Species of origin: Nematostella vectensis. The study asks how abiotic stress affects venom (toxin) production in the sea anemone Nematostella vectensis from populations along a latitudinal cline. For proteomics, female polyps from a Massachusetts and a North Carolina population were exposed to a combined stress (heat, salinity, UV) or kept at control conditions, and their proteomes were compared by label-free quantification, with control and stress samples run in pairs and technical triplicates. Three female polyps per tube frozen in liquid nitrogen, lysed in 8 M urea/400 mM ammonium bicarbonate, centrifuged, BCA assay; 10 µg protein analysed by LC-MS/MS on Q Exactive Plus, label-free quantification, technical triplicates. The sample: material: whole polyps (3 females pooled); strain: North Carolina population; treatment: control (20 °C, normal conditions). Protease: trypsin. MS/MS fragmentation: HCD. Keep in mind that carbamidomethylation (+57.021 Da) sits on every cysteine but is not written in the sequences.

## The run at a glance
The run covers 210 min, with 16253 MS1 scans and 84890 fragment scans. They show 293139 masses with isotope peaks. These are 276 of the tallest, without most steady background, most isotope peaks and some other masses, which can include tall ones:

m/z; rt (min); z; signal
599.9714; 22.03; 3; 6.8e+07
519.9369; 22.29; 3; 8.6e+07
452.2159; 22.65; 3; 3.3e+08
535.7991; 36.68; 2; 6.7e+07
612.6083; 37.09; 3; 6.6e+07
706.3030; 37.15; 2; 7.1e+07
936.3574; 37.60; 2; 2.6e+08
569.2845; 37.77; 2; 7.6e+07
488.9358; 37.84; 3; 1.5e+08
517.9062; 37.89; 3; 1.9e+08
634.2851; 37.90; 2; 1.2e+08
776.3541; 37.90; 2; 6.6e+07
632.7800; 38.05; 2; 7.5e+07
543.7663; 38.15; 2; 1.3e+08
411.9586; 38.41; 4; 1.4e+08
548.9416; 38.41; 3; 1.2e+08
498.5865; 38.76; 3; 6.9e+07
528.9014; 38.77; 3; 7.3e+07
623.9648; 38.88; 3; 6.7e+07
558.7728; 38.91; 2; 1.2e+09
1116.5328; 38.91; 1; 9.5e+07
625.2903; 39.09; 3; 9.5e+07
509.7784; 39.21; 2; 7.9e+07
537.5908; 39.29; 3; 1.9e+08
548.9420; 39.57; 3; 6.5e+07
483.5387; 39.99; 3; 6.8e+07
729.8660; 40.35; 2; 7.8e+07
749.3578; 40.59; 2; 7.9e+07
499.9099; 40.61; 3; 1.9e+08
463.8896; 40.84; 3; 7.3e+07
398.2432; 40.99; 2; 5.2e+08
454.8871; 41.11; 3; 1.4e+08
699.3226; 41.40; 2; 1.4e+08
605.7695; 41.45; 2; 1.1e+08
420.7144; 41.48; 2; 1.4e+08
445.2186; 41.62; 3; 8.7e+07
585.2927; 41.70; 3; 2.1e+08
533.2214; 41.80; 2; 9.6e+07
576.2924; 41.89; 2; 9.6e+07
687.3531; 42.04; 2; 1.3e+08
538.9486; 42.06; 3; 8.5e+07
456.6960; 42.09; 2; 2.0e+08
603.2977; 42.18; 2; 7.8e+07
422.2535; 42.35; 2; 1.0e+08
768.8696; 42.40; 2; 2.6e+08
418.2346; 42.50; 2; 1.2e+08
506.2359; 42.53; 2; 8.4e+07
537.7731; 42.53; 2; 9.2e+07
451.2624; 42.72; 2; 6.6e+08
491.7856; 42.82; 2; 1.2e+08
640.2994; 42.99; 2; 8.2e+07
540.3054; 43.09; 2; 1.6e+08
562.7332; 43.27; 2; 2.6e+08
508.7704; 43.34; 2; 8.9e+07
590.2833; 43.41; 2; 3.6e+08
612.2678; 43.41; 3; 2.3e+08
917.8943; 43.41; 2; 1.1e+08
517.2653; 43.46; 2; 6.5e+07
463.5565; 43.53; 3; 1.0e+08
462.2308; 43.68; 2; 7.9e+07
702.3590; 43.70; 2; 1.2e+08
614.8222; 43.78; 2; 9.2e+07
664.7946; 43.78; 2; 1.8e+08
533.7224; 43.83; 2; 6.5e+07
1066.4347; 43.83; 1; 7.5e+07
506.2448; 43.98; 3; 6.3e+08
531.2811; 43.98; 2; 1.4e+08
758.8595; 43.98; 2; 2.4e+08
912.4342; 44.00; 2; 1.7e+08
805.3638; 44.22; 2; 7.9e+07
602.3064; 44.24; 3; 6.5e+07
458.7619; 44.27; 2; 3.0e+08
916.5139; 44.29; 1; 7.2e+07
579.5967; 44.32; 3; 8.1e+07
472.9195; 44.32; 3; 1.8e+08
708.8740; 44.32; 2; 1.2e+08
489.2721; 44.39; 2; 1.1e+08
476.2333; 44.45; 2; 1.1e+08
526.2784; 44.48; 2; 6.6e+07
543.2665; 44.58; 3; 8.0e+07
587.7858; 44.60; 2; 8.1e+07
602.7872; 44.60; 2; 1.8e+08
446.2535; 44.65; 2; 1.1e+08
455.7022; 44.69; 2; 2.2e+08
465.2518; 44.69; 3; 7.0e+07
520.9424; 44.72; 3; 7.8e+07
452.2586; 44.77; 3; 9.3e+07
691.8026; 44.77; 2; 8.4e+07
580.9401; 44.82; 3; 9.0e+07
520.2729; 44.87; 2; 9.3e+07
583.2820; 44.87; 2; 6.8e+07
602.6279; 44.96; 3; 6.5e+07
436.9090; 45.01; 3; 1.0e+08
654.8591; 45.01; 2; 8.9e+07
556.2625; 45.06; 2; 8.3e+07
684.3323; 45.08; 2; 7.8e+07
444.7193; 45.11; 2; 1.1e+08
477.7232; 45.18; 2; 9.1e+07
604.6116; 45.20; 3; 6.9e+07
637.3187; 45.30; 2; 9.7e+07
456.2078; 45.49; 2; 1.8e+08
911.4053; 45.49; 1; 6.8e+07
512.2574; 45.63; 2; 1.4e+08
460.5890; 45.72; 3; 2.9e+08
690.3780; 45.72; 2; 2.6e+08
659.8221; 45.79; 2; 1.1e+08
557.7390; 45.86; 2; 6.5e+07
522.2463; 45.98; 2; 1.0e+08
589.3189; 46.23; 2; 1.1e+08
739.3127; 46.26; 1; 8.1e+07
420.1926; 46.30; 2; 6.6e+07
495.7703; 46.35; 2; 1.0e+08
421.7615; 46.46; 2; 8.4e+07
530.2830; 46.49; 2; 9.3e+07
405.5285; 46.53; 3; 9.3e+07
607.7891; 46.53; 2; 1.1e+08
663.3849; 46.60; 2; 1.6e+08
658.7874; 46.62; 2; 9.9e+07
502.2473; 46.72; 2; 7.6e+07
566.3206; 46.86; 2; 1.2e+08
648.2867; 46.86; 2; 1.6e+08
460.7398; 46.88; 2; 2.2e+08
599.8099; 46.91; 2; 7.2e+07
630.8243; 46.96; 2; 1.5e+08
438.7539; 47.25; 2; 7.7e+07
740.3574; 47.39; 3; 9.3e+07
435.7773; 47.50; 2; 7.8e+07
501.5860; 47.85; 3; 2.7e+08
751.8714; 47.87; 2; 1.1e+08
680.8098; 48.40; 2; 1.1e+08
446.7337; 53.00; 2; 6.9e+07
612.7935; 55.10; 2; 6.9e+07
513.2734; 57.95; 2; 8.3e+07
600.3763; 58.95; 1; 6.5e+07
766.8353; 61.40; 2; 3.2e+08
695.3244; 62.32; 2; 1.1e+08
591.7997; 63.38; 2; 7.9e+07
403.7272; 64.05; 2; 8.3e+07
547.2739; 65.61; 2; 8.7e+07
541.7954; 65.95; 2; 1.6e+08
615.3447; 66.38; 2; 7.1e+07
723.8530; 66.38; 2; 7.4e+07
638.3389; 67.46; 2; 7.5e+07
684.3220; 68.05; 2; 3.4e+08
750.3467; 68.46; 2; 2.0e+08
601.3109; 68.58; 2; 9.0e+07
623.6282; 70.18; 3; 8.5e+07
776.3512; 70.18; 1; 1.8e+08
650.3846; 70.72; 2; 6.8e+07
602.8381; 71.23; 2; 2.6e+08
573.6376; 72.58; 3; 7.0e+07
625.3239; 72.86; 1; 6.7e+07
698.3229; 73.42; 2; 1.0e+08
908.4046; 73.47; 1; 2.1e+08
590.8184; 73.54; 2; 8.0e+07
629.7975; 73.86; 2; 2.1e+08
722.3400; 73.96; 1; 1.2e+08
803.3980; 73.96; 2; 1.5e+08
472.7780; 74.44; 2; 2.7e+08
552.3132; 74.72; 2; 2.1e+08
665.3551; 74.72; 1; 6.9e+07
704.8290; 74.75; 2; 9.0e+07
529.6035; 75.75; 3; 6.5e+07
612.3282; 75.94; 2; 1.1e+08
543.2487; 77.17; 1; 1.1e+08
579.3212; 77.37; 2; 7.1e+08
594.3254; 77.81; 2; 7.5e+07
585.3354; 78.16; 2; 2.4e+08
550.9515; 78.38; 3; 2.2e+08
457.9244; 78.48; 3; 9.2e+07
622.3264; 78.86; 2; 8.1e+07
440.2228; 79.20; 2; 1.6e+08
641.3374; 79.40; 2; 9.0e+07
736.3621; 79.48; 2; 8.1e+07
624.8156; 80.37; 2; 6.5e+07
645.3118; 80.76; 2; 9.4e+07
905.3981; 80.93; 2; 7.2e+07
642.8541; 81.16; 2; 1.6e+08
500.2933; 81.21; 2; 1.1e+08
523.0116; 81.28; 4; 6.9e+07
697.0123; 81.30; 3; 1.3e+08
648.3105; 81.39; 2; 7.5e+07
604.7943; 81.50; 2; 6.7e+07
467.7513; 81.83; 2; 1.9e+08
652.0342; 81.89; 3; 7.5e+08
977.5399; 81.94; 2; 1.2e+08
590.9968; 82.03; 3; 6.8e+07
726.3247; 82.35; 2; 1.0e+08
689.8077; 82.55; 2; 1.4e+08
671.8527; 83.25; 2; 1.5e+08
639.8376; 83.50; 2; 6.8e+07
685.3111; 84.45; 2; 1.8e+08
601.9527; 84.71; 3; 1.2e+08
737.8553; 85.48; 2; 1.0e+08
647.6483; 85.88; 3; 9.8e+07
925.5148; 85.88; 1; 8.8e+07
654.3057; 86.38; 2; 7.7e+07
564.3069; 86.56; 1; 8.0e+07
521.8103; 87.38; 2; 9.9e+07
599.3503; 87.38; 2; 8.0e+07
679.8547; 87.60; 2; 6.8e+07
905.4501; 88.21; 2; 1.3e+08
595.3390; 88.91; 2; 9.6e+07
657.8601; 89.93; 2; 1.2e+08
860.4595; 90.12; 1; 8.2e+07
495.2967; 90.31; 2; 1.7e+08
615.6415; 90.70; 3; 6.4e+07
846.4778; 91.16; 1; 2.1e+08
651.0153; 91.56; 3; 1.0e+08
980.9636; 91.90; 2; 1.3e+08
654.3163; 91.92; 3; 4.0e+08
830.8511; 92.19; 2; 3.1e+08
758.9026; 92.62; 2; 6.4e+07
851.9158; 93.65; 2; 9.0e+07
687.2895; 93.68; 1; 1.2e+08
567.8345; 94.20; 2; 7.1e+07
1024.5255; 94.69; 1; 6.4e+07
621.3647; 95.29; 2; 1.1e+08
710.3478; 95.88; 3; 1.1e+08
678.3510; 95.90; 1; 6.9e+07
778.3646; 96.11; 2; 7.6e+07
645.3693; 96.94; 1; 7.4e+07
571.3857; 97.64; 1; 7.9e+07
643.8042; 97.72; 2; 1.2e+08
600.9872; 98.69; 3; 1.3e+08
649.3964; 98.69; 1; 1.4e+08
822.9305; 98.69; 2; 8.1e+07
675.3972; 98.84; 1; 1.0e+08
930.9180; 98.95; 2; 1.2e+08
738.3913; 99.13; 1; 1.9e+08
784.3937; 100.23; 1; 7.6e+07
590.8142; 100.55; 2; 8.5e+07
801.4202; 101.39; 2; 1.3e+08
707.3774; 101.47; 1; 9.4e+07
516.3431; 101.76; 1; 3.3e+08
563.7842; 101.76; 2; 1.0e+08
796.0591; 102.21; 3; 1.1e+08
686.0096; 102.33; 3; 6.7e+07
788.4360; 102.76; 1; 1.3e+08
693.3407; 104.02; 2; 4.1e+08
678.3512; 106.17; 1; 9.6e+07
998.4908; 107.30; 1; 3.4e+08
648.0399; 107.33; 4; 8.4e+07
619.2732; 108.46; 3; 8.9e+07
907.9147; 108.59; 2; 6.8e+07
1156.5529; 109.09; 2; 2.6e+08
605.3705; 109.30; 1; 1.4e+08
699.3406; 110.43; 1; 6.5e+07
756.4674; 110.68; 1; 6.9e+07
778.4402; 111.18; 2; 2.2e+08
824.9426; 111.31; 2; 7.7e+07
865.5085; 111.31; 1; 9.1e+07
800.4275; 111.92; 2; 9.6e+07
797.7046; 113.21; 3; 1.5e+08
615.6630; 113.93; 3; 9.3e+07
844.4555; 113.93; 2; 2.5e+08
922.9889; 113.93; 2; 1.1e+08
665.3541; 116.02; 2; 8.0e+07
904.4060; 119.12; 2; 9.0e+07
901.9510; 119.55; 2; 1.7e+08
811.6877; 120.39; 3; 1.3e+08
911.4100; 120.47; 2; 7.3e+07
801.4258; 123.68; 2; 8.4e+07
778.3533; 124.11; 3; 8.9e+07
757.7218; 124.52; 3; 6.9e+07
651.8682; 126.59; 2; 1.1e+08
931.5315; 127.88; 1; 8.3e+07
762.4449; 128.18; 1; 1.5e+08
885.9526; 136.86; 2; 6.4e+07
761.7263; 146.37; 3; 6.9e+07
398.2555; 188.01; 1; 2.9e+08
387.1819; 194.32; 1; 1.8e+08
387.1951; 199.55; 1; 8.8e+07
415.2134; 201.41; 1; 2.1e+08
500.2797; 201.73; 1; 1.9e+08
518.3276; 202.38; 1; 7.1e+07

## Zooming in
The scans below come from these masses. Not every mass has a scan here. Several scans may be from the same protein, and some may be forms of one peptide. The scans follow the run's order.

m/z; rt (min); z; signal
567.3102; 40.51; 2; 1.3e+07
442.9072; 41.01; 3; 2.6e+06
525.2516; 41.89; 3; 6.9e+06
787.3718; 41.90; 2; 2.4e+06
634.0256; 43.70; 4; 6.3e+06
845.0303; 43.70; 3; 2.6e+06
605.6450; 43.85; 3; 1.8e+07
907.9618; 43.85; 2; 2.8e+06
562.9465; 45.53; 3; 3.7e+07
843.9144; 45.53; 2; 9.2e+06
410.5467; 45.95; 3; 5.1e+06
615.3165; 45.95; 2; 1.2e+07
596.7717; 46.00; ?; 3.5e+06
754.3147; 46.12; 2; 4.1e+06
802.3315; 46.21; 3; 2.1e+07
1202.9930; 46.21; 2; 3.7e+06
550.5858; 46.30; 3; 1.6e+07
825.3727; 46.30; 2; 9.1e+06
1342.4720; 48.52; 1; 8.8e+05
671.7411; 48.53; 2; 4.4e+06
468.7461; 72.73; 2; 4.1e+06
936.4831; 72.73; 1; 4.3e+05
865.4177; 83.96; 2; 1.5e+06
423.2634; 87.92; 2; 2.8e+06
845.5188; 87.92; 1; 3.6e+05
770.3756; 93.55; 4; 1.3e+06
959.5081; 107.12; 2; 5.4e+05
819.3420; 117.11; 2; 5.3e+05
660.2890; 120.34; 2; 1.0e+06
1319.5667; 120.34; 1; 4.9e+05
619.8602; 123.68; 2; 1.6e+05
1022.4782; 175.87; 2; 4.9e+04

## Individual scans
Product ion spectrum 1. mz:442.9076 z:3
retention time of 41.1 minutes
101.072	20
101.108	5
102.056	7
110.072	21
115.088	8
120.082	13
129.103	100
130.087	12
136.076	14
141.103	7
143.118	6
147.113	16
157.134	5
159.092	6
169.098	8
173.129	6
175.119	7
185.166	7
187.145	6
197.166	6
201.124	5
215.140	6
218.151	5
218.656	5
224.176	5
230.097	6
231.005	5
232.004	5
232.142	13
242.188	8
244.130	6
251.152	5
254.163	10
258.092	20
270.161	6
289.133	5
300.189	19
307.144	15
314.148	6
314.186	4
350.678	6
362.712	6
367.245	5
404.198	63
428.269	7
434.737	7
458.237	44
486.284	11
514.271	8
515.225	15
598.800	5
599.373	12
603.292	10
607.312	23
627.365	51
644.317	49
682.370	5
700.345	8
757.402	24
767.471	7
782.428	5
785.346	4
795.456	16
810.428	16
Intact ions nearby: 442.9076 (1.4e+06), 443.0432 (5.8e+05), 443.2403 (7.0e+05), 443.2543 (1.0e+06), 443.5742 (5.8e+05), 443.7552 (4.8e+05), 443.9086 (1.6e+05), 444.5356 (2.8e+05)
ID: LPRPYPAQPCK (99%)
Source protein: Uncharacterized protein (NEMVEDRAFT_v1g210724, A7SDT8)
Assignments:
imm Q: 101.072
imm K: 101.108
y1-H2O: 129.103
y1-NH3: 130.087
imm Y: 136.076
y1: 147.113
b3-H2O^2: 175.119
y2-H2O: 289.133
y2: 307.144
b5^2: 314.186
y6^2: 350.678
b6^2: 362.712
b3: 367.245
y3: 404.198
y4-NH3: 515.225
y10-NH3^2: 598.800
a5: 599.373
y5: 603.292
y10^2: 607.312
b5: 627.365
internal-PRPYPA: 682.370
y6: 700.345
b7: 795.456

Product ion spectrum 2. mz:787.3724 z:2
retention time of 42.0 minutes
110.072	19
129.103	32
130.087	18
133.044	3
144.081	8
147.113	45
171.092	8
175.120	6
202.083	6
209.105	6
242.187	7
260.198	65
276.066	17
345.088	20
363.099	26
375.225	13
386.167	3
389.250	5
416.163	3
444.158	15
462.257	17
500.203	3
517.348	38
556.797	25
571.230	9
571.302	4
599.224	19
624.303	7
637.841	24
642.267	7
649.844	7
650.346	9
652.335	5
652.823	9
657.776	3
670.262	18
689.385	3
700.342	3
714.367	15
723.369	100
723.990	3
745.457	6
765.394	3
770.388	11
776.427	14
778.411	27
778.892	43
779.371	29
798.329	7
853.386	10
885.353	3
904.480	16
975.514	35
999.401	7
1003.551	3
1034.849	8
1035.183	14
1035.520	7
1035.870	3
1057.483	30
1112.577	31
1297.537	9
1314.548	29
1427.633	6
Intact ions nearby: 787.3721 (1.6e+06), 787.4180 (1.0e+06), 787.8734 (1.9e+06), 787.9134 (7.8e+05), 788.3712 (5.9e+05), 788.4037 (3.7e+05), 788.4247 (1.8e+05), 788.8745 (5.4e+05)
ID: CDSVHAQSNLSDIK (99%)
Source protein: Uncharacterized protein (NEMVEDRAFT_v1g210724, A7SDT8)
Assignments:
imm H: 110.072
y1-H2O: 129.103
y1-NH3: 130.087
a1: 133.044
y1: 147.113
internal-SN: 202.083
internal-HA: 209.105
y2-H2O: 242.187
y2: 260.198
b2: 276.066
b3-H2O: 345.088
b3: 363.099
y3: 375.225
b4-H2O: 444.158
y4: 462.257
b9^2: 500.203
y10^2: 556.797
a5: 571.230
b5: 599.224
a6: 642.267
y12^2: 649.844
y12^2 iso1: 650.346
b12^2: 657.776
b6: 670.262
y6: 689.385
y7: 776.427
b7: 798.329
b8: 885.353
y8: 904.480
y9: 975.514
b9: 999.401
y10: 1112.577
b12-NH3: 1297.537
b12: 1314.548
b13: 1427.633

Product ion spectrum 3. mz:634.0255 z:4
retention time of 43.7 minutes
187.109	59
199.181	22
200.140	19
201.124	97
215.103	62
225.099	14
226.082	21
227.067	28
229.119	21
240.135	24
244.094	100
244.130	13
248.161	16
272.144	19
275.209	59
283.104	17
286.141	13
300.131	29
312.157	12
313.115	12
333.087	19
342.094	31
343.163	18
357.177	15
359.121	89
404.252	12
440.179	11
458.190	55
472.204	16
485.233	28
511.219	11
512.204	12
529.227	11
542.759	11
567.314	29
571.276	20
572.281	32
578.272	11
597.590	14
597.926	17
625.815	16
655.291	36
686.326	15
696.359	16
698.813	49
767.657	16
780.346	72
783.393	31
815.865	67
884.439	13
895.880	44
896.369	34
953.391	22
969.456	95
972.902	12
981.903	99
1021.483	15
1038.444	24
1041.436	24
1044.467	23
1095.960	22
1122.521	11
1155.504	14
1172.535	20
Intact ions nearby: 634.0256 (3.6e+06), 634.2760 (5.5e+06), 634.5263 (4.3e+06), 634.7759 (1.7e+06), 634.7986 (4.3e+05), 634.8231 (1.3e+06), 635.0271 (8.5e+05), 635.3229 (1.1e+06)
ID: VDQDIGDCAYSHQCTSEYEKK (99%)
Source protein: Uncharacterized protein (NEMVEDRAFT_v1g210724, A7SDT8)
Assignments:
a2: 187.109
internal-DI-CO: 201.124
b2: 215.103
internal-SH: 225.099
internal-DI: 229.119
internal-DQ: 244.094
y2: 275.209
internal-DIG: 286.141
internal-GDC: 333.087
b3: 343.163
internal-QDI: 357.177
internal-DQD: 359.121
y3: 404.252
b4-H2O: 440.179
b4: 458.190
internal-DQDI: 472.204
y4: 567.314
b5: 571.276
y14^3: 597.590
y14^3 iso1: 597.926
y5: 696.359
y11^2: 698.813
y12^2: 780.346
y6: 783.393
y13^2: 815.865
y7: 884.439
y14^2: 895.880
y15^2: 953.391
y16-H2O^2: 972.902
y16^2: 981.903
y17^2: 1038.444
y8: 1044.467
y18^2: 1095.960
y9-NH3: 1155.504
y9: 1172.535

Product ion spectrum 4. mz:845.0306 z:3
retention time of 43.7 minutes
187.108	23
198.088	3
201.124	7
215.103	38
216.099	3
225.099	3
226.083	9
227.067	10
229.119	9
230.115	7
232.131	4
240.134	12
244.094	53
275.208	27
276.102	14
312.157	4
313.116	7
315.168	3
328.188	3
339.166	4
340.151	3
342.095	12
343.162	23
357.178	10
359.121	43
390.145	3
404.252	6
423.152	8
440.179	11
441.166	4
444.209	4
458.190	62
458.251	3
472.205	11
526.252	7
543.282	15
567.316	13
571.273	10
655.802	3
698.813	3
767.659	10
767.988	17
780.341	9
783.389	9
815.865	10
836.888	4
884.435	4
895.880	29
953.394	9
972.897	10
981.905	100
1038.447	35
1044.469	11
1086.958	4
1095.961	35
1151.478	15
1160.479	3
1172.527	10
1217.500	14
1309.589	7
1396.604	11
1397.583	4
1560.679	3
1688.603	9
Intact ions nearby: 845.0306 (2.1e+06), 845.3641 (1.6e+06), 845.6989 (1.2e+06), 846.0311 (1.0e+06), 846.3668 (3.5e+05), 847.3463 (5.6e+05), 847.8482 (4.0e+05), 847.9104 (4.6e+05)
The same neutral mass as scan 3, in a different charge state and at about the same time. Recurring here: scan 3's y11^2, y12^2, y13^2, y14^2, y15^2, y16^2, y17^2 and y18^2.
ID: VDQDIGDCAYSHQCTSEYEKK (99%)
Source protein: Uncharacterized protein (NEMVEDRAFT_v1g210724, A7SDT8)
Assignments:
a2: 187.108
internal-DI-CO: 201.124
b2: 215.103
internal-DQ-CO: 216.099
internal-SH: 225.099
internal-DI: 229.119
internal-DQ: 244.094
y2: 275.208
a3: 315.168
b3: 343.162
internal-QDI: 357.178
internal-DQD: 359.121
internal-QCT: 390.145
y3: 404.252
b4-H2O: 440.179
b4-NH3: 441.166
b4: 458.190
internal-DQDI: 472.205
a5: 543.282
y4: 567.316
b5: 571.273
y11^2: 698.813
y12^2: 780.341
y6: 783.389
y13^2: 815.865
y7: 884.435
y14^2: 895.880
y15^2: 953.394
y16-H2O^2: 972.897
y16^2: 981.905
y17^2: 1038.447
y8: 1044.469
y18-H2O^2: 1086.958
y18^2: 1095.961
y19-NH3^2: 1151.478
y9: 1172.527
y20^2: 1217.500
y10: 1309.589

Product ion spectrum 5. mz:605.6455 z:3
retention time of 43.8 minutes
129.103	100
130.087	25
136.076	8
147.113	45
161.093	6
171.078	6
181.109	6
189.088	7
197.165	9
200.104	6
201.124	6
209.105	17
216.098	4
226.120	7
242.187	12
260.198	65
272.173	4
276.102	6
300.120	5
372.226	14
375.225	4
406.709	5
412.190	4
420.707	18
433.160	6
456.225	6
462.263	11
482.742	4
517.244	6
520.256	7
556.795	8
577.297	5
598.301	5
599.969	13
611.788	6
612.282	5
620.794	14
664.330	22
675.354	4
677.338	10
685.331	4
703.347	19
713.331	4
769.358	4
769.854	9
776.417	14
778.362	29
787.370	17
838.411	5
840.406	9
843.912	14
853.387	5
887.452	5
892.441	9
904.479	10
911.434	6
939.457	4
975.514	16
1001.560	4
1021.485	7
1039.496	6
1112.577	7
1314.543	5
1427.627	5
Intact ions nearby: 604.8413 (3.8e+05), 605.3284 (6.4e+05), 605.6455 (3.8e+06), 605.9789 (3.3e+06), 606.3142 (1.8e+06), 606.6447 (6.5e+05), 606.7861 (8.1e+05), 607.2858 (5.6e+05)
Against scan 2, this peptide measures about 241.18 Da heavier. Recurring here: that scan's y2, y3, y4, y7, y8, y9, y10 and y10^2. Moved by the same mass, divided by the ion's charge: scan 2's b2 to 517.244 (b4 here), b5 to 840.406 (b7 here), b7 to 1039.496 (b9 here), b9^2 to 620.794 (b11^2 here), b12^2 to 778.362 (b14^2 here).
ID: KLCDSVHAQSNLSDIK (99%)
Source protein: Uncharacterized protein (NEMVEDRAFT_v1g210724, A7SDT8)
Assignments:
y1-H2O: 129.103
y1-NH3: 130.087
y1: 147.113
internal-HA-CO: 181.109
internal-AQ: 200.104
internal-LS: 201.124
internal-HA: 209.105
internal-QS: 216.098
b2: 242.187
y2: 260.198
y3: 375.225
b7-NH3^2: 412.190
b7^2: 420.707
b8^2: 456.225
y4: 462.263
b4: 517.244
b9^2: 520.256
y10^2: 556.795
precursor-NH3^3: 599.969
b11-H2O^2: 611.788
b11-NH3^2: 612.282
b11^2: 620.794
a6: 675.354
b12^2: 677.338
b6-H2O: 685.331
b6: 703.347
b14-H2O^2: 769.358
b14-NH3^2: 769.854
y7: 776.417
b14^2: 778.362
y14^2: 787.370
b7: 840.406
y15^2: 843.912
y8-NH3: 887.452
y8: 904.479
y9: 975.514
b9-H2O: 1021.485
b9: 1039.496
y10: 1112.577

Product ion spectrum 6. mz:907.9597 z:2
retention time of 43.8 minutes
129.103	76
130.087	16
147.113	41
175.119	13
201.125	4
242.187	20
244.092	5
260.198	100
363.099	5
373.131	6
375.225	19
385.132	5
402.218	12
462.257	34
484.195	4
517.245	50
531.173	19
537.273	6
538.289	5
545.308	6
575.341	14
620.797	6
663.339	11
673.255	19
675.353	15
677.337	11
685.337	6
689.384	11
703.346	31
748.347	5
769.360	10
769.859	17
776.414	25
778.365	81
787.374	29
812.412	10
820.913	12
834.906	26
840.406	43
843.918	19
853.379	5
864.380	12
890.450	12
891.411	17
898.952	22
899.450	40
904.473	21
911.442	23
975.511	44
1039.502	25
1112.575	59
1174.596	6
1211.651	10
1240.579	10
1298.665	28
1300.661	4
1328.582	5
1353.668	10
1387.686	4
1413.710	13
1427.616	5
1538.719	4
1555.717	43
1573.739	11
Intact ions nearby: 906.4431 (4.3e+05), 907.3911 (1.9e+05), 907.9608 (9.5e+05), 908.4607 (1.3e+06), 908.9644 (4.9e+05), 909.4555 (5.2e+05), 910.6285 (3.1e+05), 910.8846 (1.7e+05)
The same neutral mass as scan 5, in a different charge state and at about the same time. The peaks in common include scan 5's y3, y4, y7, y8, y9, y10, y14^2 and y15^2.
ID: KLCDSVHAQSNLSDIK (99%)
Source protein: Uncharacterized protein (NEMVEDRAFT_v1g210724, A7SDT8)
Assignments:
y1-H2O: 129.103
y1-NH3: 130.087
y1: 147.113
internal-LS: 201.125
b2: 242.187
y2: 260.198
internal-CDS: 363.099
y3: 375.225
b3: 402.218
y4: 462.257
b4: 517.245
y5: 575.341
b11^2: 620.797
a6: 675.353
b12^2: 677.337
b6-H2O: 685.337
y6: 689.384
b6: 703.346
b14-H2O^2: 769.360
b14-NH3^2: 769.859
y7: 776.414
b14^2: 778.365
y14^2: 787.374
a7: 812.412
b15^2: 834.906
b7: 840.406
y15^2: 843.918
precursor-H2O^2: 898.952
precursor-NH3^2: 899.450
y8: 904.473
b8: 911.442
y9: 975.511
b9: 1039.502
y10: 1112.575
y11: 1211.651
b11: 1240.579
y12: 1298.665
b12: 1353.668
y13: 1413.710
b14: 1555.717
y14: 1573.739

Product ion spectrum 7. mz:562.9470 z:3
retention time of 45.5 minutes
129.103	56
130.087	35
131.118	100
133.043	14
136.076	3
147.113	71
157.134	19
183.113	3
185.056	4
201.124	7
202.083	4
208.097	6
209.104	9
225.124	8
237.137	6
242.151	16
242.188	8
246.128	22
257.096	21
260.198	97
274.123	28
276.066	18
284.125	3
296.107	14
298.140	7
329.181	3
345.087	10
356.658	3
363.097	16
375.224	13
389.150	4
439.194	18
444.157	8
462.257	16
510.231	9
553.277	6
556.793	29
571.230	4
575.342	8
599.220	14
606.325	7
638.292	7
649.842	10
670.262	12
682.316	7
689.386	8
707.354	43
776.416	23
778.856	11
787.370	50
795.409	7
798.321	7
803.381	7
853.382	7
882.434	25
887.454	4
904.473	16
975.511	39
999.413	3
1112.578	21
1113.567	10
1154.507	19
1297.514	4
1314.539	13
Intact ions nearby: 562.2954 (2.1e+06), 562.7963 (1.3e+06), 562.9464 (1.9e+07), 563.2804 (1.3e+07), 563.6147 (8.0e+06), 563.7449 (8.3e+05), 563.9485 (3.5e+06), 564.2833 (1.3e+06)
Relative to scan 2, the neutral mass is about 113.09 Da heavier. Recurring here: that scan's y4, y6, y7, y8, y9, y10, y10^2 and y12^2. Moved by the same mass: that scan's b2 to 389.150 (b3 here).
ID: LCDSVHAQSNLSDIK (99%)
Source protein: Uncharacterized protein (NEMVEDRAFT_v1g210724, A7SDT8)
Assignments:
y1-H2O: 129.103
y1-NH3: 130.087
imm C(cam): 133.043
y1: 147.113
internal-LS-H2O: 183.113
internal-LS: 201.124
internal-SN: 202.083
internal-HA: 209.104
internal-VH: 237.137
y2-H2O: 242.188
a2: 246.128
y2: 260.198
b2: 274.123
internal-CD: 276.066
internal-CDS-H2O: 345.087
b6^2: 356.658
internal-CDS: 363.097
y3: 375.224
b3: 389.150
internal-DSVH: 439.194
y4: 462.257
y10^2: 556.793
y5: 575.342
y11^2: 606.325
y12^2: 649.842
y6: 689.386
y13^2: 707.354
y7: 776.416
y14-NH3^2: 778.856
y14^2: 787.370
y8-NH3: 887.454
y8: 904.473
y9: 975.511
y10: 1112.578

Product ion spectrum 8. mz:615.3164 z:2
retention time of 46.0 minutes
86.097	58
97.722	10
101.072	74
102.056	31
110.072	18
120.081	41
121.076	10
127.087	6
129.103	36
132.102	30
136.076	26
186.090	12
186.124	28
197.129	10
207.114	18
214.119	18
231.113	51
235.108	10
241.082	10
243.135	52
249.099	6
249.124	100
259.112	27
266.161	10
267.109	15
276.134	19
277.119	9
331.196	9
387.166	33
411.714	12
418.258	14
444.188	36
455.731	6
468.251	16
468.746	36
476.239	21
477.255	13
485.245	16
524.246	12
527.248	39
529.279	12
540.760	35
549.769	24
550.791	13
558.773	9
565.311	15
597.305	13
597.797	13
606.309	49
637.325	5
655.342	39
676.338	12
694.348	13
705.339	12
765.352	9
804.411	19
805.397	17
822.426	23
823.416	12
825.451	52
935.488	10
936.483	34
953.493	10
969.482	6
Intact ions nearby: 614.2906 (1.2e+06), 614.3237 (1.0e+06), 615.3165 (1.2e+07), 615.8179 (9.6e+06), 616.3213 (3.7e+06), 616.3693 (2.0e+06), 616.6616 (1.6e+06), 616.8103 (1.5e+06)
ID: EFQGIKHEEL (99%)
Source protein: peptidylprolyl isomerase (NEMVEDRAFT_v1g162983, A7RUV7)
Assignments:
imm L/I: 86.097
imm Q: 101.072
a1: 102.056
imm H: 110.072
imm F: 120.081
y1: 132.102
internal-QG: 186.090
y2-H2O: 243.135
internal-HE-H2O: 249.099
a2: 249.124
b2-H2O: 259.112
internal-KH: 266.161
internal-HE: 267.109
internal-FQ: 276.134
b2: 277.119
b3-H2O: 387.166
b7-H2O^2: 411.714
b4-H2O: 444.188
y8-H2O^2: 468.251
y8-NH3^2: 468.746
b8-H2O^2: 476.239
y8^2: 477.255
b8^2: 485.245
internal-KHEE: 524.246
y4: 527.248
b9-H2O^2: 540.760
b9^2: 549.769
y9^2: 550.791
precursor-H2O^2: 606.309
y5: 655.342
b7-H2O: 822.426
b7-NH3: 823.416
y7: 825.451
y8-NH3: 936.483
b8: 969.482

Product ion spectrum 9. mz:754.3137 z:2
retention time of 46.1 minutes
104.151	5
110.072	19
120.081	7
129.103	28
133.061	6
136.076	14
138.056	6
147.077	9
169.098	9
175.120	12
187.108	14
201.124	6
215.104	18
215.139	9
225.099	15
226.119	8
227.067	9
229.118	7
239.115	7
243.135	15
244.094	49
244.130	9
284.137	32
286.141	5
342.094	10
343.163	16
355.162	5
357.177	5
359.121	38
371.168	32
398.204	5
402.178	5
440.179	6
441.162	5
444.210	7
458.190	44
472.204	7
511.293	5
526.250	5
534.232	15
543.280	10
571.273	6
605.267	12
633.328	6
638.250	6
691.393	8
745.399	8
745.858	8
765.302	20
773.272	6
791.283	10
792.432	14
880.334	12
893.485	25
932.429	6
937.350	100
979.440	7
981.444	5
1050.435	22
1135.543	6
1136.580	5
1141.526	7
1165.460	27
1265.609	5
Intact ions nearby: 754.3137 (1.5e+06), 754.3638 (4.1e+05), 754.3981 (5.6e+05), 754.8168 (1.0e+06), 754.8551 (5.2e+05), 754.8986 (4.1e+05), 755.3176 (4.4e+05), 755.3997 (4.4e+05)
Against scan 4, this peptide measures about 1025.46 Da lighter. Shared peaks include scan 4's b2, b3, b4 and b5. Moved by the same mass: that scan's y10 to 284.137 (y2 here).
ID: VDQDIGDCAYSHQ (99%)
Source protein: Uncharacterized protein (NEMVEDRAFT_v1g210724, A7SDT8)
Assignments:
imm H: 110.072
imm Y: 136.076
y1: 147.077
a2: 187.108
internal-DI-CO: 201.124
b2: 215.104
internal-SH: 225.099
internal-DI: 229.118
internal-DQ: 244.094
y2: 284.137
internal-DIG: 286.141
b3: 343.163
internal-QDI: 357.177
internal-DQD: 359.121
y3: 371.168
b4-H2O: 440.179
b4-NH3: 441.162
b4: 458.190
internal-DQDI: 472.204
y4: 534.232
a5: 543.280
b5: 571.273
y5: 605.267
y6: 765.302
y7: 880.334
y8: 937.350
y9: 1050.435
y10: 1165.460

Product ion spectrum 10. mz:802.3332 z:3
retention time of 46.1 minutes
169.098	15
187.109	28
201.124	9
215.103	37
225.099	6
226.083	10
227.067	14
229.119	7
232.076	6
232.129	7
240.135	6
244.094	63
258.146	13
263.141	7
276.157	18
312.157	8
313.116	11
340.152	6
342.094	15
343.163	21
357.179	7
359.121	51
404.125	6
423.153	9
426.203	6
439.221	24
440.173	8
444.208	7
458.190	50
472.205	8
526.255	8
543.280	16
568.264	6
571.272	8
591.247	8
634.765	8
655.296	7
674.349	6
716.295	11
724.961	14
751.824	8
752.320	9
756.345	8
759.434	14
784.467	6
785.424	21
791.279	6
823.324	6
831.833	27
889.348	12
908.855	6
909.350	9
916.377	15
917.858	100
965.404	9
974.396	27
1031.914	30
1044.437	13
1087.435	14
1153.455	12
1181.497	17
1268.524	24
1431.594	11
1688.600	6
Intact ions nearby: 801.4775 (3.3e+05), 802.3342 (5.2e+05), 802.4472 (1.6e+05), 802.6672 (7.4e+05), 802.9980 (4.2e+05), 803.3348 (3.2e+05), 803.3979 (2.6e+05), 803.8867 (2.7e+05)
Compared with scan 4, this peptide measures about 128.09 Da lighter. Shared peaks include scan 4's b2, b3, b4 and b5. Shifted by that mass: that scan's y3 to 276.157 (y2 here), y4 to 439.221 (y3 here), y6 to 655.296 (y5 here), y7 to 756.345 (y6 here), y8 to 916.377 (y7 here).
ID: VDQDIGDCAYSHQCTSEYEK (99%)
Source protein: Uncharacterized protein (NEMVEDRAFT_v1g210724, A7SDT8)
Assignments:
a2: 187.109
internal-DI-CO: 201.124
b2: 215.103
internal-SH: 225.099
internal-DI: 229.119
internal-CA: 232.076
internal-DQ: 244.094
y2-H2O: 258.146
y2: 276.157
b3: 343.163
internal-QDI: 357.179
internal-DQD: 359.121
internal-GDCA: 404.125
y3: 439.221
b4: 458.190
internal-DQDI: 472.205
a5: 543.280
y4: 568.264
b5: 571.272
y9^2: 591.247
y10^2: 634.765
y5: 655.296
y11^2: 716.295
y12^2: 751.824
y12^2 iso1: 752.320
y6: 756.345
y13-NH3^2: 823.324
y13^2: 831.833
y14^2: 889.348
y15-H2O^2: 908.855
y15-NH3^2: 909.350
y7: 916.377
y15^2: 917.858
y16-H2O^2: 965.404
b9: 974.396
y17^2: 1031.914
y8: 1044.437
y18-NH3^2: 1087.435
y19^2: 1153.455
y9: 1181.497
y10: 1268.524
y11: 1431.594

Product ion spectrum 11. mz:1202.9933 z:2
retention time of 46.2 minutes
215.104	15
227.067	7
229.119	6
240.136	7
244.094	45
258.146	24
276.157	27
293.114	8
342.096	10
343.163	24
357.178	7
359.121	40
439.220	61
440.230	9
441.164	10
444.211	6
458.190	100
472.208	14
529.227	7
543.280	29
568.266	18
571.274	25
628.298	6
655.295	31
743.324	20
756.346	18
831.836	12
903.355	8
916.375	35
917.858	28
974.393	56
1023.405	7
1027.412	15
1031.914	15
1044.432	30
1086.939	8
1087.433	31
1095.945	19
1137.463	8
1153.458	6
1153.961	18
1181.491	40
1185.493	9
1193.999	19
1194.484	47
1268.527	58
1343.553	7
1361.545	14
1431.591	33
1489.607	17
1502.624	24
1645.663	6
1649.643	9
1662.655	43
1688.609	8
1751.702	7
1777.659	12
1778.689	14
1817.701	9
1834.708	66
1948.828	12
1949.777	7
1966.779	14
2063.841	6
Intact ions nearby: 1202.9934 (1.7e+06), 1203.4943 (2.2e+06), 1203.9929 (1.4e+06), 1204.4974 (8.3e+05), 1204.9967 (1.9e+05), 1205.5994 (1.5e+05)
The same neutral mass as scan 10, at another charge and at about the same time. The peaks in common include that scan's y8, y9, y10, y11, y13^2, y15^2, y17^2 and y19^2.
ID: VDQDIGDCAYSHQCTSEYEK (99%)
Source protein: Uncharacterized protein (NEMVEDRAFT_v1g210724, A7SDT8)
Assignments:
b2: 215.104
internal-DI: 229.119
internal-DQ: 244.094
y2-H2O: 258.146
y2: 276.157
internal-EY: 293.114
b3: 343.163
internal-QDI: 357.178
internal-DQD: 359.121
y3: 439.220
b4-NH3: 441.164
b4: 458.190
internal-DQDI: 472.208
a5: 543.280
y4: 568.266
b5: 571.274
b6: 628.298
y5: 655.295
b7: 743.324
y6: 756.346
y13^2: 831.836
b8: 903.355
y7: 916.375
y15^2: 917.858
b9: 974.393
y17-NH3^2: 1023.405
y8-NH3: 1027.412
y17^2: 1031.914
y8: 1044.432
y18-H2O^2: 1086.939
y18-NH3^2: 1087.433
y18^2: 1095.945
b10: 1137.463
y19^2: 1153.458
y9: 1181.491
precursor-NH3^2: 1194.484
y10: 1268.527
b12: 1361.545
y11: 1431.591
b13: 1489.607
y12: 1502.624
b14: 1649.643
y13: 1662.655
y15: 1834.708
b17: 1966.779

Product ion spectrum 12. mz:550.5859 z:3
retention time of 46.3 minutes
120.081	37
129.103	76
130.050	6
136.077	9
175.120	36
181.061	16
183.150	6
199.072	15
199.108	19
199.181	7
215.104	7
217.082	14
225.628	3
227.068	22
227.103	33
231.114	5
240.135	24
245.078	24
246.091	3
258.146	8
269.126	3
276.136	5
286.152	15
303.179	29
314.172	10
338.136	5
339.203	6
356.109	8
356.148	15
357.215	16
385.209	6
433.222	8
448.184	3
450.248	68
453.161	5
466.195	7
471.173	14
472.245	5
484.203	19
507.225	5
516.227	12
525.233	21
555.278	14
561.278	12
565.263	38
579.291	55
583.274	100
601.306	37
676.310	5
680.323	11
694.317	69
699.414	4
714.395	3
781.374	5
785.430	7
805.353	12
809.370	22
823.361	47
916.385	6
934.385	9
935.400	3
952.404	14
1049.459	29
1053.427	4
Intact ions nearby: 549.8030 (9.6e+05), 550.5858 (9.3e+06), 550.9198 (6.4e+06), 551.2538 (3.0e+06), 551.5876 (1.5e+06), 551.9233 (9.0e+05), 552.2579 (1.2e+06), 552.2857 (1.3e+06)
ID: EDEKVPEEDEFQR (99%)
Source protein: peptidylprolyl isomerase (NEMVEDRAFT_v1g162983, A7RUV7)
Assignments:
imm F: 120.081
y1: 175.120
internal-PE-CO: 199.108
a2: 217.082
y3^2: 225.628
b2-H2O: 227.068
internal-PE: 227.103
internal-EK-H2O: 240.135
b2: 245.078
internal-EK: 258.146
internal-FQ: 276.136
y2-NH3: 286.152
y2: 303.179
internal-PEE-H2O: 338.136
internal-EKV-H2O: 339.203
b3-H2O: 356.109
internal-PEE: 356.148
internal-EKV: 357.215
y3-NH3: 433.222
y3: 450.248
internal-PEED: 471.173
internal-DEKV: 472.245
b4-H2O: 484.203
y8-H2O^2: 516.227
y8^2: 525.233
y4-H2O: 561.278
y4: 579.291
b5-H2O: 583.274
y5-H2O: 676.310
b6-H2O: 680.323
y5: 694.317
y6-H2O: 805.353
b7-H2O: 809.370
y6: 823.361
y7-H2O: 934.385
y7: 952.404
y8: 1049.459

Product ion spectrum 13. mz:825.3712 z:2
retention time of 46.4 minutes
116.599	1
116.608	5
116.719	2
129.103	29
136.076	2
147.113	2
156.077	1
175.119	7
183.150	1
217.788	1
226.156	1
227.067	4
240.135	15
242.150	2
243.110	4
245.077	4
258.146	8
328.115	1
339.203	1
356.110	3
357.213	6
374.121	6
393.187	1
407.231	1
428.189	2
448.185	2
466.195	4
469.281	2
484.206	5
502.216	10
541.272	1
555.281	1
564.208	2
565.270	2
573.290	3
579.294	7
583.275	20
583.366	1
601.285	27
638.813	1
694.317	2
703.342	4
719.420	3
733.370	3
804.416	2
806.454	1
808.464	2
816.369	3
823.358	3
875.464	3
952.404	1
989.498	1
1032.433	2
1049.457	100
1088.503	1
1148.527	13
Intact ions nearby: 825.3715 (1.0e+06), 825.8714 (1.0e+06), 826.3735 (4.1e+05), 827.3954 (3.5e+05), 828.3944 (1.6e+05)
Same neutral mass as scan 12, at another charge and at about the same time. Shared peaks include that scan's b2, y1, y4, y5, y6, y7 and y8.
ID: EDEKVPEEDEFQR (99%)
Source protein: peptidylprolyl isomerase (NEMVEDRAFT_v1g162983, A7RUV7)
Assignments:
y1: 175.119
b2-H2O: 227.067
internal-EK-H2O: 240.135
b2: 245.077
internal-EK: 258.146
internal-EKV-H2O: 339.203
b3-H2O: 356.110
internal-EKV: 357.213
b3: 374.121
b4-H2O: 484.206
b4: 502.216
a5: 573.290
y4: 579.294
b5-H2O: 583.275
b5: 601.285
y10^2: 638.813
y5: 694.317
y11^2: 703.342
precursor-H2O^2: 816.369
y6: 823.358
y7: 952.404
y8-NH3: 1032.433
y8: 1049.457
y9: 1148.527

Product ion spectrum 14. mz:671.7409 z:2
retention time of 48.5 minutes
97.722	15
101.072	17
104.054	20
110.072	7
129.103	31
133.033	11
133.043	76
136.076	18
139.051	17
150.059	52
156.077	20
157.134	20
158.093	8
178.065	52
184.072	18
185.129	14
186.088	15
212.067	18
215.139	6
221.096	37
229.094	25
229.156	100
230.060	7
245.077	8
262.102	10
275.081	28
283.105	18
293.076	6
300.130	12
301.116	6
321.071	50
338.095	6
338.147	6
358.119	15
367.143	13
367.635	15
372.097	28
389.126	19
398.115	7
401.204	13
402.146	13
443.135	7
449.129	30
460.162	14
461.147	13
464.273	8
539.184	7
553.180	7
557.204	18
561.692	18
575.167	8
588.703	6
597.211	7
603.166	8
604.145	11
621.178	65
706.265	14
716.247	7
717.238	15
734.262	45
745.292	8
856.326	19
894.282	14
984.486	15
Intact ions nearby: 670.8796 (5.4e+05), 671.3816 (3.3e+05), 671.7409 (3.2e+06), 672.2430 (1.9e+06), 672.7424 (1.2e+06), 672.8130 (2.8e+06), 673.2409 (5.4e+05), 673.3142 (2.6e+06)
ID: CCQGDLCNNAM (95%)
Source protein: Uncharacterized protein (NEMVEDRAFT_v1g210724, A7SDT8)
Assignments:
imm Q: 101.072
imm M: 104.054
a1: 133.043
y1: 150.059
y2: 221.096
a2: 293.076
internal-NNA: 300.130
internal-QGD: 301.116
b2: 321.071
internal-CNN: 389.126
b3: 449.129
internal-CNNA: 460.162
internal-CQGD: 461.147
b5-H2O: 603.166
b5: 621.178
a6: 706.265
b6-H2O: 716.247
b6-NH3: 717.238
b6: 734.262

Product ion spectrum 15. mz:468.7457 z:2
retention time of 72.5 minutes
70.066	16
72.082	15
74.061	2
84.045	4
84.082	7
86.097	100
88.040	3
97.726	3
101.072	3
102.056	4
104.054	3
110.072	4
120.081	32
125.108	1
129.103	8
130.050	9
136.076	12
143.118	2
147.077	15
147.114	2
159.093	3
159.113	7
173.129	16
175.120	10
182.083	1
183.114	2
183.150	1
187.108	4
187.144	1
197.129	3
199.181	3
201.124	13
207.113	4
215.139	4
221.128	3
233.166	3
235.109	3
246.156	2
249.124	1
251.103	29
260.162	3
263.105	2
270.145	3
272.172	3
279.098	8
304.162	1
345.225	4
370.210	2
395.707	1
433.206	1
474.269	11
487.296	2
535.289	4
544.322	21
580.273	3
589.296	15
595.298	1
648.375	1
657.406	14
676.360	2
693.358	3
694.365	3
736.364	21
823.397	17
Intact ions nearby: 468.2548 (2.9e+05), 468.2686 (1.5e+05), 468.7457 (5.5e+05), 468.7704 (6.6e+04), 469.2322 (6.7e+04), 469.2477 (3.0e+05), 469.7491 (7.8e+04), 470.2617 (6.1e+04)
ID: LSFDEVAR (99%)
Source protein: peptidylprolyl isomerase (NEMVEDRAFT_v1g162983, A7RUV7)
Assignments:
imm V: 72.082
imm E-H2O: 84.045
imm L/I: 86.097
imm D: 88.040
imm E: 102.056
imm F: 120.081
a2: 173.129
y1: 175.120
b2-H2O: 183.114
b2: 201.124
internal-SF-CO: 207.113
internal-SF: 235.109
y2: 246.156
internal-FD: 263.105
y3: 345.225
y4: 474.269
y5: 589.296
y6: 736.364
y7: 823.397

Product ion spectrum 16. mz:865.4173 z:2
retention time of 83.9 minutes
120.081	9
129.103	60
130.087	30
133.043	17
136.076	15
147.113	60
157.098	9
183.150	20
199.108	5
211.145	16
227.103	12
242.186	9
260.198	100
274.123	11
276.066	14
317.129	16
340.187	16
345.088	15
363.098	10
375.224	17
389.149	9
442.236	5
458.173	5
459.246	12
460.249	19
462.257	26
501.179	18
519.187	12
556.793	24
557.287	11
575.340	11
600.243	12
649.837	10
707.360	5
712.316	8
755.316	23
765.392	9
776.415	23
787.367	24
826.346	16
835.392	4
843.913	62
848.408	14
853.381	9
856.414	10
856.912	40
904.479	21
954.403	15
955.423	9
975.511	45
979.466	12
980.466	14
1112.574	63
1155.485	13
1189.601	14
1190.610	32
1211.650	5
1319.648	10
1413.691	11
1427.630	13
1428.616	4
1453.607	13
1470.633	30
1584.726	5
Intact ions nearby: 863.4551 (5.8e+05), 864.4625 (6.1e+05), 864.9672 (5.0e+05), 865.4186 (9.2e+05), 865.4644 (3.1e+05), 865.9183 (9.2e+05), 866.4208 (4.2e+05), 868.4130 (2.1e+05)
Compared with scan 7, the neutral mass is about 43.00 Da heavier. The peaks in common include that scan's y7, y8, y9, y10, y10^2, y12^2, y13^2 and y14^2. Shifted by that mass: scan 7's b2 to 317.129.
ID: [+43.0058]-LCDSVHAQSNLSDIK (90%)
Source protein: Uncharacterized protein (NEMVEDRAFT_v1g210724, A7SDT8)
Assignments:
a1: 129.103
y1-NH3: 130.087
imm C(cam): 133.043
y1: 147.113
b1: 157.098
y2-H2O: 242.186
y2: 260.198
internal-CD: 276.066
b2: 317.129
internal-CDS-H2O: 345.088
internal-CDS: 363.098
y3: 375.224
y4: 462.257
b4-H2O: 501.179
b4: 519.187
y10^2: 556.793
y5: 575.340
b5-H2O: 600.243
y12^2: 649.837
y13^2: 707.360
b6: 755.316
y7: 776.415
y14^2: 787.367
b7: 826.346
precursor-H2O^2: 856.414
precursor-NH3^2: 856.912
y8: 904.479
b8: 954.403
y9: 975.511
y10: 1112.574
b10: 1155.485
y11: 1211.650
y13: 1413.691
b13-NH3: 1453.607
b13: 1470.633

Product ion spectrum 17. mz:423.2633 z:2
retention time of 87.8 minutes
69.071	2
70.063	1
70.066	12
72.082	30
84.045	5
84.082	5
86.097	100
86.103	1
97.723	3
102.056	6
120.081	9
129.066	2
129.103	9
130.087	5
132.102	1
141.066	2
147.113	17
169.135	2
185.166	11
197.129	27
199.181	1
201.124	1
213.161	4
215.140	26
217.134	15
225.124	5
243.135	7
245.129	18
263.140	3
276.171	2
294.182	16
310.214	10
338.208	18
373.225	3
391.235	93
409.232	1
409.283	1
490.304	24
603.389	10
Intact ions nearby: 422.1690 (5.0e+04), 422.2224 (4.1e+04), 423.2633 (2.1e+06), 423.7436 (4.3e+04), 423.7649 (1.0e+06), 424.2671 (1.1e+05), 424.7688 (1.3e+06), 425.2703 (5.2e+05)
ID: ELIVPFK (98%)
Source protein: peptidylprolyl isomerase (NEMVEDRAFT_v1g162983, A7RUV7)
Assignments:
imm P: 70.066
imm V: 72.082
imm E-H2O: 84.045
imm K-NH3: 84.082
imm L/I: 86.097
a1: 102.056
imm F: 120.081
y1-H2O: 129.103
y1-NH3: 130.087
y1: 147.113
internal-VP-CO: 169.135
internal-IV-CO: 185.166
internal-VP: 197.129
internal-IV: 213.161
a2: 215.140
internal-PF-CO: 217.134
b2-H2O: 225.124
b2: 243.135
internal-PF: 245.129
y2-H2O: 276.171
y2: 294.182
internal-IVP: 310.214
b3-H2O: 338.208
y3-H2O: 373.225
y3: 391.235
y4: 490.304
y5: 603.389

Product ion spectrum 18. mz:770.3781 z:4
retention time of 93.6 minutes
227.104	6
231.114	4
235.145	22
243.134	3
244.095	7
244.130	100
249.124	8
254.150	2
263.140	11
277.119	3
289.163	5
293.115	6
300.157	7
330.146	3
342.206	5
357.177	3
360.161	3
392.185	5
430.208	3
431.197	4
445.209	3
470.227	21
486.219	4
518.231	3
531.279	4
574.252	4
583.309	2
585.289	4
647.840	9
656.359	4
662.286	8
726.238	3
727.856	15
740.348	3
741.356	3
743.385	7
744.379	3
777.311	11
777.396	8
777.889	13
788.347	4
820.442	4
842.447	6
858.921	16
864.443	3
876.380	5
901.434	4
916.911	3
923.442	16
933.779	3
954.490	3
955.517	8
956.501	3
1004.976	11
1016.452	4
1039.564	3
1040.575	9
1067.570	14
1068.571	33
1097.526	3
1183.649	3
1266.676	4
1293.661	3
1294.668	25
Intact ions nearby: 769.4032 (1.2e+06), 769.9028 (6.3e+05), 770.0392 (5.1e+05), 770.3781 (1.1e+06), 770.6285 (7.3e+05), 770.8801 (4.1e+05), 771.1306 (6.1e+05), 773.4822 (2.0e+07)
ID: YVELLDIKDGEPKPNTFNEVDSNGDNR (60%); none of these (40%)
Source protein: peptidylprolyl isomerase (NEMVEDRAFT_v1g162983, A7RUV7), if the peptide is right
Assignments:
a2: 235.145
b2: 263.140
y2: 289.163
b3: 392.185
y6: 662.286
y7: 777.311
y8: 876.380

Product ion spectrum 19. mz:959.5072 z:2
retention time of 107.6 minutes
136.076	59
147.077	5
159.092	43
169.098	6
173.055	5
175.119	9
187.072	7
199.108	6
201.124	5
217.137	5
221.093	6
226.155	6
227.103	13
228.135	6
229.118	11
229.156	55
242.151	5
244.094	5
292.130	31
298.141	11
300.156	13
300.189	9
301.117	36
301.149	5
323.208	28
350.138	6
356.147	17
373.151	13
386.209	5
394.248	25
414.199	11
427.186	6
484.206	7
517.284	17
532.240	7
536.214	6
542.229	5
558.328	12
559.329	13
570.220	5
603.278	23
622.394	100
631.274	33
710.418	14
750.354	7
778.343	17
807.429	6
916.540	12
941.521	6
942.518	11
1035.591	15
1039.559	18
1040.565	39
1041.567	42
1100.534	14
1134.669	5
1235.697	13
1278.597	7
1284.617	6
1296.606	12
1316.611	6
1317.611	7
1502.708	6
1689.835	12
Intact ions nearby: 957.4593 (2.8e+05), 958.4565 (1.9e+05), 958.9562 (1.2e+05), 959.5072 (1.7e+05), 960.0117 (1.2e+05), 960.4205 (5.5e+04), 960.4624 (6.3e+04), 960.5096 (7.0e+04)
ID: YGYGELTVGDQLPPKAPL (90%)
Source protein: peptidylprolyl isomerase (NEMVEDRAFT_v1g162983, A7RUV7)
Assignments:
imm Y: 136.076
b2: 221.093
y2: 229.156
internal-GEL: 300.156
y3: 300.189
internal-GDQ: 301.117
internal-PPK: 323.208
internal-YGE: 350.138
internal-PPKA: 394.248
internal-GDQL: 414.199
a5: 542.229
b5: 570.220
y6: 622.394
y10: 1035.591
y11: 1134.669
y12: 1235.697
b12-H2O: 1278.597
b12: 1296.606
b16: 1689.835

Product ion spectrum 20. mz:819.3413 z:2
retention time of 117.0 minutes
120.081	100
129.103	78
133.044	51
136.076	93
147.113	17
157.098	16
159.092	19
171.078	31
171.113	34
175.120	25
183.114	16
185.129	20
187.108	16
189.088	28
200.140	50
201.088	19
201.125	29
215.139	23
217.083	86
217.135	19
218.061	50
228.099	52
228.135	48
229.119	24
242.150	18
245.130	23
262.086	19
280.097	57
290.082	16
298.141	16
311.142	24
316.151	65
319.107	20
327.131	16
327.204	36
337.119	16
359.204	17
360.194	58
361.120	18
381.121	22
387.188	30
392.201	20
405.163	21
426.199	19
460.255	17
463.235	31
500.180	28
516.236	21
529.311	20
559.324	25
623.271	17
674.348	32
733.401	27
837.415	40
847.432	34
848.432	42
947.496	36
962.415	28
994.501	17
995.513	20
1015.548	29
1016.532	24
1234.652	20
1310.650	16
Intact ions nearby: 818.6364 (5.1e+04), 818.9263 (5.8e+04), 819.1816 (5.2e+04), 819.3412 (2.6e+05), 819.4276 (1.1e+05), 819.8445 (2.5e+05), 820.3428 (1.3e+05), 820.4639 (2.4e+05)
ID: SEVAECPFFAYGCT (99%)
Source protein: Uncharacterized protein (NEMVEDRAFT_v1g210724, A7SDT8)
Assignments:
imm F: 120.081
imm C(cam): 133.044
imm Y: 136.076
a2: 189.088
b2: 217.083
y2-H2O: 262.086
y2: 280.097
b3-H2O: 298.141
b3: 316.151
y3-H2O: 319.107
y3: 337.119
internal-AEC: 361.120
internal-YGC: 381.121
b4: 387.188
internal-PFF: 392.201
internal-CPF: 405.163
internal-PFFA: 463.235
y4: 500.180
b5: 516.236
y8: 962.415

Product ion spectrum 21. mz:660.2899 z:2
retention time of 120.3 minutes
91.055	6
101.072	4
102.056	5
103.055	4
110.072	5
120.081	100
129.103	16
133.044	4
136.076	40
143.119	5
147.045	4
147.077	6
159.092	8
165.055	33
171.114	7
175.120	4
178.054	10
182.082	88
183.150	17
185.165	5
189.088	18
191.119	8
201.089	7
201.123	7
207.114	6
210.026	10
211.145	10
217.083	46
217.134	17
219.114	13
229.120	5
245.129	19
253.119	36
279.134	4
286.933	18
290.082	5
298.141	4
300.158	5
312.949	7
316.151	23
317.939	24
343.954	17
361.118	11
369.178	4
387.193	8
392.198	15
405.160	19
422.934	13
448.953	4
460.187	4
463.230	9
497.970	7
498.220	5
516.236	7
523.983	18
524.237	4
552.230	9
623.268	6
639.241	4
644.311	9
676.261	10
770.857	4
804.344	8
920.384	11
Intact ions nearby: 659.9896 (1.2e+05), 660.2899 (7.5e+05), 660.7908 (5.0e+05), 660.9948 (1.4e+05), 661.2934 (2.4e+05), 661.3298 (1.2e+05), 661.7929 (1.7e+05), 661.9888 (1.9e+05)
Compared with scan 20, the neutral mass is about 318.10 Da lighter. The peaks in common include scan 20's b2, b3, b4 and b5. Shifted by that mass: scan 20's y4 to 182.082 (y1 here), y8 to 644.311 (y5 here).
ID: SEVAECPFFAY (99%)
Source protein: Uncharacterized protein (NEMVEDRAFT_v1g210724, A7SDT8)
Assignments:
imm E: 102.056
imm F: 120.081
imm C(cam): 133.044
imm Y: 136.076
internal-VA-CO: 143.119
internal-VA: 171.114
y1: 182.082
a2: 189.088
internal-FA-CO: 191.119
internal-AE: 201.089
internal-EV-CO: 201.123
b2: 217.083
internal-PF-CO: 217.134
internal-FA: 219.114
internal-EV: 229.120
internal-PF: 245.129
y2: 253.119
internal-EC: 290.082
b3-H2O: 298.141
internal-EVA: 300.158
b3: 316.151
internal-AEC: 361.118
b4-H2O: 369.178
b4: 387.193
internal-PFF: 392.198
internal-CPF: 405.160
internal-VAEC: 460.187
b5-H2O: 498.220
b5: 516.236
internal-CPFF: 552.230
y5: 644.311
b6: 676.261
y6: 804.344
b8: 920.384

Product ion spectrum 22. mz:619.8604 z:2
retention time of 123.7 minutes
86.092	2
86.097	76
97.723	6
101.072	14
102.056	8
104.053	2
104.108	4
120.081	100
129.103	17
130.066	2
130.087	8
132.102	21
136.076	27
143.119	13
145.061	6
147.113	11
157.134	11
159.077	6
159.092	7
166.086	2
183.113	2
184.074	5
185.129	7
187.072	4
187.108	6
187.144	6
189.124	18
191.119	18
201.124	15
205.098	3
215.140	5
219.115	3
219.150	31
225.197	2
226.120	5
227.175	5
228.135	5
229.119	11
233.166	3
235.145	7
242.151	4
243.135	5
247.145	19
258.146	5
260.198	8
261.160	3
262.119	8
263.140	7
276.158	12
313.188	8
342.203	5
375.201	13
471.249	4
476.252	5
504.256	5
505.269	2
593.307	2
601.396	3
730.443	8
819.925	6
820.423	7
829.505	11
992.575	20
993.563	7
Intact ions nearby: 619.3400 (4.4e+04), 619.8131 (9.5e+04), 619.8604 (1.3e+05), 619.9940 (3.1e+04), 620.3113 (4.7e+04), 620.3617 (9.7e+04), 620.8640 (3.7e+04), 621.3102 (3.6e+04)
ID: VFYVELLDIK (99%)
Source protein: peptidylprolyl isomerase (NEMVEDRAFT_v1g162983, A7RUV7)
Assignments:
imm L/I: 86.097
imm E: 102.056
imm F: 120.081
y1-H2O: 129.103
y1-NH3: 130.087
imm Y: 136.076
y1: 147.113
internal-VE-CO: 201.124
internal-EL-CO: 215.140
a2: 219.150
internal-LL: 227.175
internal-VE: 229.119
internal-YV-CO: 235.145
internal-EL: 243.135
b2: 247.145
y2: 260.198
internal-YV: 263.140
internal-VEL: 342.203
internal-ELLD: 471.249
internal-YVEL: 505.269
y5: 601.396
y6: 730.443
y7: 829.505
y8: 992.575

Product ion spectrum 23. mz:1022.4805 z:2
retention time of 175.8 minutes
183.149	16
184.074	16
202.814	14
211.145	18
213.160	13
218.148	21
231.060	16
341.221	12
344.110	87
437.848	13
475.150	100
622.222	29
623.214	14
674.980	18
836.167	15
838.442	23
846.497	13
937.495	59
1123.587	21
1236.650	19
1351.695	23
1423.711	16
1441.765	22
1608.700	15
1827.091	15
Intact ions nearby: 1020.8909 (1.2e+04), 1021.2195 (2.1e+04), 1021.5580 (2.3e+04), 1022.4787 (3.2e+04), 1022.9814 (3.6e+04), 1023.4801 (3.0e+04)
ID: [+42.0106]-ADDMFADLWVGSETGFLK (90%)
Source protein: WD repeat-containing protein 74 (NEMVEDRAFT_v1g197799, A7RIX5)
Assignments:
internal-DD: 231.060
b3: 344.110
b4: 475.150
b5: 622.222
y8: 838.442
y9: 937.495
y10: 1123.587
y11: 1236.650
y12: 1351.695

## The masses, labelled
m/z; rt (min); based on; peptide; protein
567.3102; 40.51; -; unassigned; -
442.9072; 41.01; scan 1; LPRPYPAQPCK; Uncharacterized protein (A7SDT8)
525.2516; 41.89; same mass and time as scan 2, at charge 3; CDSVHAQSNLSDIK; Uncharacterized protein (A7SDT8)
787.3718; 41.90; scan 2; CDSVHAQSNLSDIK; Uncharacterized protein (A7SDT8)
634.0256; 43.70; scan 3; VDQDIGDCAYSHQCTSEYEKK; Uncharacterized protein (A7SDT8)
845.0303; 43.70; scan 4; VDQDIGDCAYSHQCTSEYEKK; Uncharacterized protein (A7SDT8)
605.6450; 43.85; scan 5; KLCDSVHAQSNLSDIK; Uncharacterized protein (A7SDT8)
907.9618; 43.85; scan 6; KLCDSVHAQSNLSDIK; Uncharacterized protein (A7SDT8)
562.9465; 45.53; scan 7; LCDSVHAQSNLSDIK; Uncharacterized protein (A7SDT8)
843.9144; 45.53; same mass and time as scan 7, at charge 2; LCDSVHAQSNLSDIK; Uncharacterized protein (A7SDT8)
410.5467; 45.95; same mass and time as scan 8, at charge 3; EFQGIKHEEL; peptidylprolyl isomerase (A7RUV7)
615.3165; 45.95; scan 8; EFQGIKHEEL; peptidylprolyl isomerase (A7RUV7)
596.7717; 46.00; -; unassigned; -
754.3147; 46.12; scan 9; VDQDIGDCAYSHQ; Uncharacterized protein (A7SDT8)
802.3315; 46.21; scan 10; VDQDIGDCAYSHQCTSEYEK; Uncharacterized protein (A7SDT8)
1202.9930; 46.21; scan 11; VDQDIGDCAYSHQCTSEYEK; Uncharacterized protein (A7SDT8)
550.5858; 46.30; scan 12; EDEKVPEEDEFQR; peptidylprolyl isomerase (A7RUV7)
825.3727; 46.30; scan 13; EDEKVPEEDEFQR; peptidylprolyl isomerase (A7RUV7)
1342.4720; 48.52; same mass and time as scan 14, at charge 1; CCQGDLCNNAM; Uncharacterized protein (A7SDT8)
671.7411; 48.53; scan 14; CCQGDLCNNAM; Uncharacterized protein (A7SDT8)
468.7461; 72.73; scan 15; LSFDEVAR; peptidylprolyl isomerase (A7RUV7)
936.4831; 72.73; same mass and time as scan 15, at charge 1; LSFDEVAR; peptidylprolyl isomerase (A7RUV7)
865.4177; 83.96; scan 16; [+43.0058]-LCDSVHAQSNLSDIK; Uncharacterized protein (A7SDT8)
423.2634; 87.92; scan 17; ELIVPFK; peptidylprolyl isomerase (A7RUV7)
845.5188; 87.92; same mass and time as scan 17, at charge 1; ELIVPFK; peptidylprolyl isomerase (A7RUV7)
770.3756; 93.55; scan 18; YVELLDIKDGEPKPNTFNEVDSNGDNR (uncertain); peptidylprolyl isomerase (A7RUV7), if the peptide is right
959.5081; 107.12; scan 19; YGYGELTVGDQLPPKAPL; peptidylprolyl isomerase (A7RUV7)
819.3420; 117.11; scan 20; SEVAECPFFAYGCT; Uncharacterized protein (A7SDT8)
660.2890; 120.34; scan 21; SEVAECPFFAY; Uncharacterized protein (A7SDT8)
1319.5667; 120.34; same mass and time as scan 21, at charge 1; SEVAECPFFAY; Uncharacterized protein (A7SDT8)
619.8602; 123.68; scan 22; VFYVELLDIK; peptidylprolyl isomerase (A7RUV7)
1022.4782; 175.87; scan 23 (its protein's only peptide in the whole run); [+42.0106]-ADDMFADLWVGSETGFLK; WD repeat-containing protein 74 (A7RIX5) (rests on one peptide)

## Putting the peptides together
- Scans 1, 2, 3, 4, 5, 6, 7, 9, 10, 11, 14, 16, 20 and 21: 10 peptides of Uncharacterized protein (NEMVEDRAFT_v1g210724, A7SDT8). These scans cover residues 31-55, 68-103 and 108-118 of its 118 residues.
- Scans 8, 12, 13, 15, 17, 19 and 22: 6 peptides of peptidylprolyl isomerase (NEMVEDRAFT_v1g162983, A7RUV7). These scans cover residues 23-35, 105-139, 159-166 and 205-214 of its 214 residues. Scan 18 may belong here too.